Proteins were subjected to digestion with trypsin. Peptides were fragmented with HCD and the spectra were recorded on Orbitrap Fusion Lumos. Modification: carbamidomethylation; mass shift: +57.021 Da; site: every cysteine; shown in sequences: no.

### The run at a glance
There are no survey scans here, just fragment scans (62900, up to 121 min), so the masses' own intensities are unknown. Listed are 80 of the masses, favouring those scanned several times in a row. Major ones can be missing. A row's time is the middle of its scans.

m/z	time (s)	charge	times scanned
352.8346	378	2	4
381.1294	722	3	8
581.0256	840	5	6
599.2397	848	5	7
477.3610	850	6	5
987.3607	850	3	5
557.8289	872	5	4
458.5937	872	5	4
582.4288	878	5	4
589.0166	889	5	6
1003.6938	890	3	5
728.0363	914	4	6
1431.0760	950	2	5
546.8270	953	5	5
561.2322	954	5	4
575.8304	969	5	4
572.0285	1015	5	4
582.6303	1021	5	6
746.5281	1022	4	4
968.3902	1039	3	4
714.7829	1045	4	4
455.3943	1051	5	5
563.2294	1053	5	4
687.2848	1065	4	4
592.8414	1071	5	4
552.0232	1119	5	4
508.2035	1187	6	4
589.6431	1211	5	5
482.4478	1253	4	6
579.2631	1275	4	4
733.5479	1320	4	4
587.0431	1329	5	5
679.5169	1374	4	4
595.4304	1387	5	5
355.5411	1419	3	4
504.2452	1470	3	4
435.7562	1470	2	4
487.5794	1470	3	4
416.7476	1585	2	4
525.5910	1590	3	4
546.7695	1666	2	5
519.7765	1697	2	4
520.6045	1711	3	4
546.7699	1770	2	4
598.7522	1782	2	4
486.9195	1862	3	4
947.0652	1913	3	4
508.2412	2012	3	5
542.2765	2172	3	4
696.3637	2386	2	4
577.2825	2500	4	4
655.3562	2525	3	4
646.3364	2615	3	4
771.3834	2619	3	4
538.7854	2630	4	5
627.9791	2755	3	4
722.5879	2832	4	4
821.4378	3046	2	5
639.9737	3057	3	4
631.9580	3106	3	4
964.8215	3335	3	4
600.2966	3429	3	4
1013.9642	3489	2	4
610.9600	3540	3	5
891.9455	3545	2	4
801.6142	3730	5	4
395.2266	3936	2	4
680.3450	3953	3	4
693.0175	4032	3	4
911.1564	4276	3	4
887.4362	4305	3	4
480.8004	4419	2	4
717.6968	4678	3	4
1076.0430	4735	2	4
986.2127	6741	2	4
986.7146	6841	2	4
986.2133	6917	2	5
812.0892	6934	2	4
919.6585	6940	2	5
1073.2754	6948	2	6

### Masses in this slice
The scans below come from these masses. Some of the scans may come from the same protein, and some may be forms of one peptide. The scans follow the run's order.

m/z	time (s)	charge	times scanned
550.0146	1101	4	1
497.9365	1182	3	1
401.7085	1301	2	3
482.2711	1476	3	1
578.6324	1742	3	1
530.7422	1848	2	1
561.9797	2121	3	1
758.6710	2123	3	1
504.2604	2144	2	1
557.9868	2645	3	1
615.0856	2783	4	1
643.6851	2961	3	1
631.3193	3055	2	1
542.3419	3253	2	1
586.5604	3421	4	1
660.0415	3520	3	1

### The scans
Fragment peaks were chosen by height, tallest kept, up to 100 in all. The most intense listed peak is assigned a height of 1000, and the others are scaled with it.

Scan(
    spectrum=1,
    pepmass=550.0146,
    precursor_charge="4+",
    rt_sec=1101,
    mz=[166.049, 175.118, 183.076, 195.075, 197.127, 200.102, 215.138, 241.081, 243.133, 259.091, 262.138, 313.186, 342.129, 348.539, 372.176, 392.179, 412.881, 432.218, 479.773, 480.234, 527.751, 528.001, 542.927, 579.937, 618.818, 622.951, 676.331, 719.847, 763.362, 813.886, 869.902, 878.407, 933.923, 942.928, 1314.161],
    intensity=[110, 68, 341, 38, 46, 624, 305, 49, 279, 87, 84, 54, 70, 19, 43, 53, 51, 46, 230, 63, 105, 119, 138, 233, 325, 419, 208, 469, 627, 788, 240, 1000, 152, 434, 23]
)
Likeliest peptide: AQIEETSSDYDREKLQER (very high)
Assignments: 175.118 y1; 183.076 b2-17; 200.102 b2; 215.138 internal IE-28; 241.081 internal EE-18; 243.133 internal IE; 259.091 internal EE; 313.186 b3; 372.176 internal IEE; 412.881 y9^3; 432.218 y3; 479.773 y7^2; 480.234 y11^3; 542.927 y13^3; 618.818 y9^2; 676.331 y10^2; 719.847 y11^2; 763.362 y12^2; 813.886 y13^2; 869.902 y14-17^2; 878.407 y14^2; 933.923 y15-18^2; 942.928 y15^2

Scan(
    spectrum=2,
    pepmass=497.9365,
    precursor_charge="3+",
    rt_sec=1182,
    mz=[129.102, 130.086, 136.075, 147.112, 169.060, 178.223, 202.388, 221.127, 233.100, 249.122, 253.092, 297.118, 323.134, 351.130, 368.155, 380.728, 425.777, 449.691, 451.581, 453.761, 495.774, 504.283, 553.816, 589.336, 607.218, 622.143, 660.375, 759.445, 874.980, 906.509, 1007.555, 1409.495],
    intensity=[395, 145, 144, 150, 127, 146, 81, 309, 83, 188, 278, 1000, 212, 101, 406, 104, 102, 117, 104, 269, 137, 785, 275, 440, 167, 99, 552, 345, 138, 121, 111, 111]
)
Likeliest peptide: EGQAVTFVATRGQK (very high)
Assignments: 129.102 y1-18; 130.086 y1-17; 147.112 y1; 169.060 b2-18; 221.127 internal TF-28; 249.122 internal TF; 297.118 b3-18; 368.155 b4-18; 453.761 y8^2; 495.774 y9-17^2; 504.283 y9^2; 553.816 y10^2; 589.336 y5; 660.375 y6; 759.445 y7; 906.509 y8; 1007.555 y9

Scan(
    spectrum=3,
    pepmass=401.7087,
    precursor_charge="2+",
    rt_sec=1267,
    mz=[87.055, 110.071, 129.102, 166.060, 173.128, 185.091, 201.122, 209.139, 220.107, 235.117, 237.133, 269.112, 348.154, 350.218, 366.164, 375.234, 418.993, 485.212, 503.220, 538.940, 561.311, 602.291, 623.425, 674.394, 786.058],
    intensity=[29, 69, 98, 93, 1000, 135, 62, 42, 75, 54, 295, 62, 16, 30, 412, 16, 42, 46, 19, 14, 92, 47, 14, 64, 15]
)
Likeliest peptide: no peptide assigned

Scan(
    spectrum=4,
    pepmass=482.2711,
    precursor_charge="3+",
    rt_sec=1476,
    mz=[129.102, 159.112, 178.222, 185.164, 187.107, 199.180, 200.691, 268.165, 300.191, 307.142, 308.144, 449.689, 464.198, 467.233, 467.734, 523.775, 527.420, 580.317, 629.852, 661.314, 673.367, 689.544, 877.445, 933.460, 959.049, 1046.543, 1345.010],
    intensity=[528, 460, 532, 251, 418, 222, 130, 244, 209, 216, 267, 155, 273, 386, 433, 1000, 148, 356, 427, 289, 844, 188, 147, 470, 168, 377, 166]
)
Likeliest peptide: VSVILGSKEEVER (very high)
Assignments: 159.112 a2; 187.107 b2; 268.165 b3-18; 300.191 internal SVI; 467.233 y8^2; 467.734 y8^2 iso1; 523.775 y9^2; 580.317 y10^2; 629.852 y11^2; 661.314 y5; 673.367 y12^2; 933.460 y8; 1046.543 y9

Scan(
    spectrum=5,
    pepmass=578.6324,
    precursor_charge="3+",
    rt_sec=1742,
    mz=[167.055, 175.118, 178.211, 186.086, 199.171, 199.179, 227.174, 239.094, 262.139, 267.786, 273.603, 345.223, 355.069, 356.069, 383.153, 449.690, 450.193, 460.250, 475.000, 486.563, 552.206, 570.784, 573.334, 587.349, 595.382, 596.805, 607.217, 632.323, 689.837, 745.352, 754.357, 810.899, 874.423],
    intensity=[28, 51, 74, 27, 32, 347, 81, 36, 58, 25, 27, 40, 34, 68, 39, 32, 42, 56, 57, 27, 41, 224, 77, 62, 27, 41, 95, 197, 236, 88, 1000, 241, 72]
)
Likeliest peptide: IIEDANGYRDEVIAR (very high)
Assignments: 175.118 y1; 186.086 internal AN; 199.179 a2; 227.174 b2; 587.349 y5; 596.805 y10^2; 632.323 y11^2; 689.837 y12^2; 745.352 y13-18^2; 754.357 y13^2; 810.899 y14^2

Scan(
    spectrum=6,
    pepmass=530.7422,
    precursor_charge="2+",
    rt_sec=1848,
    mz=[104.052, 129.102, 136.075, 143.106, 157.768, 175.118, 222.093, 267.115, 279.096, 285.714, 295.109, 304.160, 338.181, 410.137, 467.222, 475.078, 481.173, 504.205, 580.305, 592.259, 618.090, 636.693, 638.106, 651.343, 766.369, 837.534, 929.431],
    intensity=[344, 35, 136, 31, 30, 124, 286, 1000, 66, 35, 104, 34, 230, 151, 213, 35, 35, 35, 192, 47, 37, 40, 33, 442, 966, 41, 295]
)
Likeliest peptide: MYDAIEYR (very high)
Assignments: 104.052 immonium M; 136.075 immonium Y; 175.118 y1; 267.115 a2; 279.096 internal YD; 295.109 b2; 338.181 y2; 410.137 b3; 467.222 y3; 481.173 b4; 580.305 y4; 651.343 y5; 766.369 y6; 929.431 y7

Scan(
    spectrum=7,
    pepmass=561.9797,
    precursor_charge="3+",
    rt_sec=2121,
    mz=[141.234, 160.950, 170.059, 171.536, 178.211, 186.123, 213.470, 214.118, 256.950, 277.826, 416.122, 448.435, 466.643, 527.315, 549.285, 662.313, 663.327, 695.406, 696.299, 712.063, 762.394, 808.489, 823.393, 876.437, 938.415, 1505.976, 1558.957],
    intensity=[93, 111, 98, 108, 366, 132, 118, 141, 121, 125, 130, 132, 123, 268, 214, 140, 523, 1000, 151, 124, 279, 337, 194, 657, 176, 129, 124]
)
Likeliest peptide: GELKVPAINVNDSVTK (high)
Assignments: 186.123 internal NV-28; 214.118 internal NV; 527.315 b5; 549.285 y5; 663.327 y6; 695.406 b7; 762.394 y7; 808.489 b8; 876.437 y8

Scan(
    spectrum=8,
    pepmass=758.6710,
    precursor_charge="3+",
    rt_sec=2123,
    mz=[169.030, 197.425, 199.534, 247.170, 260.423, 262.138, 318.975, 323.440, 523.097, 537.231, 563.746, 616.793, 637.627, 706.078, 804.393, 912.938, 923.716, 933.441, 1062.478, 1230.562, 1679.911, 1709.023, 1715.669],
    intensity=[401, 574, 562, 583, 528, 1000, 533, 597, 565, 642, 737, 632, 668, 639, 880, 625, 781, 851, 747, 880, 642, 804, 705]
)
Likeliest peptide: EQAAAEGEEQPAEEWETVNR at M+1 (low)
Assignments: 804.393 y6; 933.441 y7; 1062.478 y8; 1230.562 y10

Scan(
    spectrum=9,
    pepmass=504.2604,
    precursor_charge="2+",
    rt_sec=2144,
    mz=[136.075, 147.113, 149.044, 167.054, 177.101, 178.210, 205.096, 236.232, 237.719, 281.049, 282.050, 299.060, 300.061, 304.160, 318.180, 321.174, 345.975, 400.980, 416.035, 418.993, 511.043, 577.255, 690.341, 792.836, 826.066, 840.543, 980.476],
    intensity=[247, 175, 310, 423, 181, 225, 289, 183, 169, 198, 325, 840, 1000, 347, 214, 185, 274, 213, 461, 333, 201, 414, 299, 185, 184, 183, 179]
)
Likeliest peptide: GFLITGDER (very high)
Assignments: 177.101 a2; 205.096 b2; 304.160 y2; 318.180 b3; 577.255 y5; 690.341 y6

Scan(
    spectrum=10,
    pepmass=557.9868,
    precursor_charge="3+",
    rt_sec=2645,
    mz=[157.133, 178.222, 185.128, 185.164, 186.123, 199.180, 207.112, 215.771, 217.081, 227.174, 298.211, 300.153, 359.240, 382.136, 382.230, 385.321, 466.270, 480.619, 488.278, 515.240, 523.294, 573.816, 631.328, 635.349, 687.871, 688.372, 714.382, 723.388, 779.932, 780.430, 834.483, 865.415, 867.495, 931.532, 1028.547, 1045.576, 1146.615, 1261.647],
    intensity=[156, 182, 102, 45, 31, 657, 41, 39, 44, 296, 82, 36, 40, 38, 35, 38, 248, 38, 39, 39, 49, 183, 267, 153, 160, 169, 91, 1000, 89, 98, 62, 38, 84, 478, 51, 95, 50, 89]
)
Likeliest peptide: IIAIDTNPAKFEIAR (moderate)
Assignments: 157.133 internal IA-28; 185.128 internal IA; 199.180 a2; 217.081 internal DT; 227.174 b2; 298.211 b3; 300.153 internal AID; 359.240 y3; 382.230 y6^2; 466.270 y8^2; 488.278 y4; 523.294 y9^2; 573.816 y10^2; 631.328 y11^2; 635.349 y5; 687.871 y12^2; 688.372 y12^2 iso1; 714.382 y13-18^2; 723.388 y13^2; 779.932 y14^2; 780.430 y14^2 iso1; 834.483 y7; 931.532 y8; 1028.547 y9-17; 1045.576 y9; 1146.615 y10; 1261.647 y11

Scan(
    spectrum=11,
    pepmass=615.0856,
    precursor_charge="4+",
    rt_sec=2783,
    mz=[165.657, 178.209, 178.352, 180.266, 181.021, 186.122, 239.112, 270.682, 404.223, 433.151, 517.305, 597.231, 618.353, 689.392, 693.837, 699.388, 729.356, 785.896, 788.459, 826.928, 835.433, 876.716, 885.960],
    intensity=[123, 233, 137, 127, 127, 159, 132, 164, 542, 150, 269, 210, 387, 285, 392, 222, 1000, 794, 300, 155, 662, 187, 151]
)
Likeliest peptide: THGSALFTRGETQALVVATLGTAR (high)
Assignments: 239.112 b2; 404.223 y4; 517.305 y5; 618.353 y6; 689.392 y7; 693.837 b13^2; 729.356 b14^2; 785.896 b15^2; 788.459 y8; 835.433 b16^2

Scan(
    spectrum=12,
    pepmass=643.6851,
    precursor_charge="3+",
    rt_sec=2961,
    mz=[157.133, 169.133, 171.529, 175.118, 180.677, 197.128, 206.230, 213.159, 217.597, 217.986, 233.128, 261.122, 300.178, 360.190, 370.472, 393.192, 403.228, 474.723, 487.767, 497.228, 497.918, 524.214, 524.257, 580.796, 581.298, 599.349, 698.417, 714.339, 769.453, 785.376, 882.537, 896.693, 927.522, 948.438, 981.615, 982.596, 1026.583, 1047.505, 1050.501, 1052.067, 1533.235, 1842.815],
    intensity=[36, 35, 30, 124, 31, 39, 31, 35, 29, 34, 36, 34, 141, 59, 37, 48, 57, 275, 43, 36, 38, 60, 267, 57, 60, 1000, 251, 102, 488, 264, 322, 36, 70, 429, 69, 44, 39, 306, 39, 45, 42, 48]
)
Likeliest peptide: DAEKAQAAYVLAVPVIDR (very high)
Assignments: 169.133 internal VP-28; 175.118 y1; 197.128 internal VP; 213.159 internal VL; 300.178 y5^2; 393.192 b8^2; 403.228 y3; 474.723 b9^2; 524.257 b10^2; 580.796 b11^2; 581.298 b11^2 iso1; 599.349 y5; 698.417 y6; 714.339 b7; 769.453 y7; 785.376 b8; 882.537 y8; 948.438 b9; 1047.505 b10

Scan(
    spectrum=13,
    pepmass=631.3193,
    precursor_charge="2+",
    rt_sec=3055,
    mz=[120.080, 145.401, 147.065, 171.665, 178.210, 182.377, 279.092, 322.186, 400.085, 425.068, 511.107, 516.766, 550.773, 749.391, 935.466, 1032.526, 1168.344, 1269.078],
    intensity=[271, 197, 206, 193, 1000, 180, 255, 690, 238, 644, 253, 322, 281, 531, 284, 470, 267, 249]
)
Likeliest peptide: QTPWGAAIDFR (high)
Assignments: 120.080 immonium F; 322.186 y2; 516.766 y9^2; 749.391 y7; 935.466 y8; 1032.526 y9

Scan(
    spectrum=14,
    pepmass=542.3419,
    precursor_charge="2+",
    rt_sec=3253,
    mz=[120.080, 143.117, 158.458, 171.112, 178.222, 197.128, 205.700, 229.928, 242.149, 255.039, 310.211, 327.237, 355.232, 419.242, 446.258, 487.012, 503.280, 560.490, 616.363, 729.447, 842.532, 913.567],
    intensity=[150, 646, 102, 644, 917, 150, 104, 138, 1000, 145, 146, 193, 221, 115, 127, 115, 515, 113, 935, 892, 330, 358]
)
Likeliest peptide: QLLIEGVIAK (high)
Assignments: 242.149 b2; 327.237 a3; 355.232 b3; 616.363 y6; 729.447 y7; 842.532 y8

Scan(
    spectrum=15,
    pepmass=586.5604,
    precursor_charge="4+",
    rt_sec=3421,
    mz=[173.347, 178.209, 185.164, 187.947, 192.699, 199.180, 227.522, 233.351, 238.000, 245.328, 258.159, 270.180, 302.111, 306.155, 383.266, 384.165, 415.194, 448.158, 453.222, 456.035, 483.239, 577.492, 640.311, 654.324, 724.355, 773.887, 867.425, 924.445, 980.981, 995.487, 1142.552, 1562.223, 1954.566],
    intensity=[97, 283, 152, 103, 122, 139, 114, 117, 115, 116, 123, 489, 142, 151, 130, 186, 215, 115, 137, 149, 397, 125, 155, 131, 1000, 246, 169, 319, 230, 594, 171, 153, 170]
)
Likeliest peptide: IGVLLDWVPAHFPTDEHGLAR (high)
Assignments: 270.180 b3; 302.111 internal DW; 306.155 internal PAH; 383.266 b4; 415.194 internal LDW; 453.222 internal PAHF; 483.239 y13^3; 640.311 y11^2; 654.324 y17^3; 724.355 y13^2; 773.887 y14^2; 924.445 y16^2; 980.981 y17^2; 995.487 y9; 1142.552 y10

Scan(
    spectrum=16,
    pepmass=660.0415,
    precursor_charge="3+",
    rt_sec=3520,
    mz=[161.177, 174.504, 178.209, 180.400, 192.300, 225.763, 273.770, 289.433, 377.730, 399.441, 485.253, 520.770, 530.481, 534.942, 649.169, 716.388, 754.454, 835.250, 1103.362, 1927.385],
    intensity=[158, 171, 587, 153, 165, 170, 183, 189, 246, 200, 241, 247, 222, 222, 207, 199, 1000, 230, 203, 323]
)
Likeliest peptide: FVEPTPVQAAAIPLALQGR (low)
Assignments: 377.730 y7^2; 754.454 y7

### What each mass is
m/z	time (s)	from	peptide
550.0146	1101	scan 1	AQIEETSSDYDREKLQER
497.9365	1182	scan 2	EGQAVTFVATRGQK
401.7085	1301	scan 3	unknown
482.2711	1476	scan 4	VSVILGSKEEVER
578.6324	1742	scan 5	IIEDANGYRDEVIAR
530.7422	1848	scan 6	MYDAIEYR
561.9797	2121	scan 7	GELKVPAINVNDSVTK
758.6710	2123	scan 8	EQAAAEGEEQPAEEWETVNR at M+1 (uncertain)
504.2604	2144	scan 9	GFLITGDER
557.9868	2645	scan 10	IIAIDTNPAKFEIAR (uncertain)
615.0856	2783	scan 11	THGSALFTRGETQALVVATLGTAR
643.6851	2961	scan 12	DAEKAQAAYVLAVPVIDR
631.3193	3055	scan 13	QTPWGAAIDFR
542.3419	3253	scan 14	QLLIEGVIAK
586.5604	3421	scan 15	IGVLLDWVPAHFPTDEHGLAR
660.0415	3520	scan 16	FVEPTPVQAAAIPLALQGR (uncertain)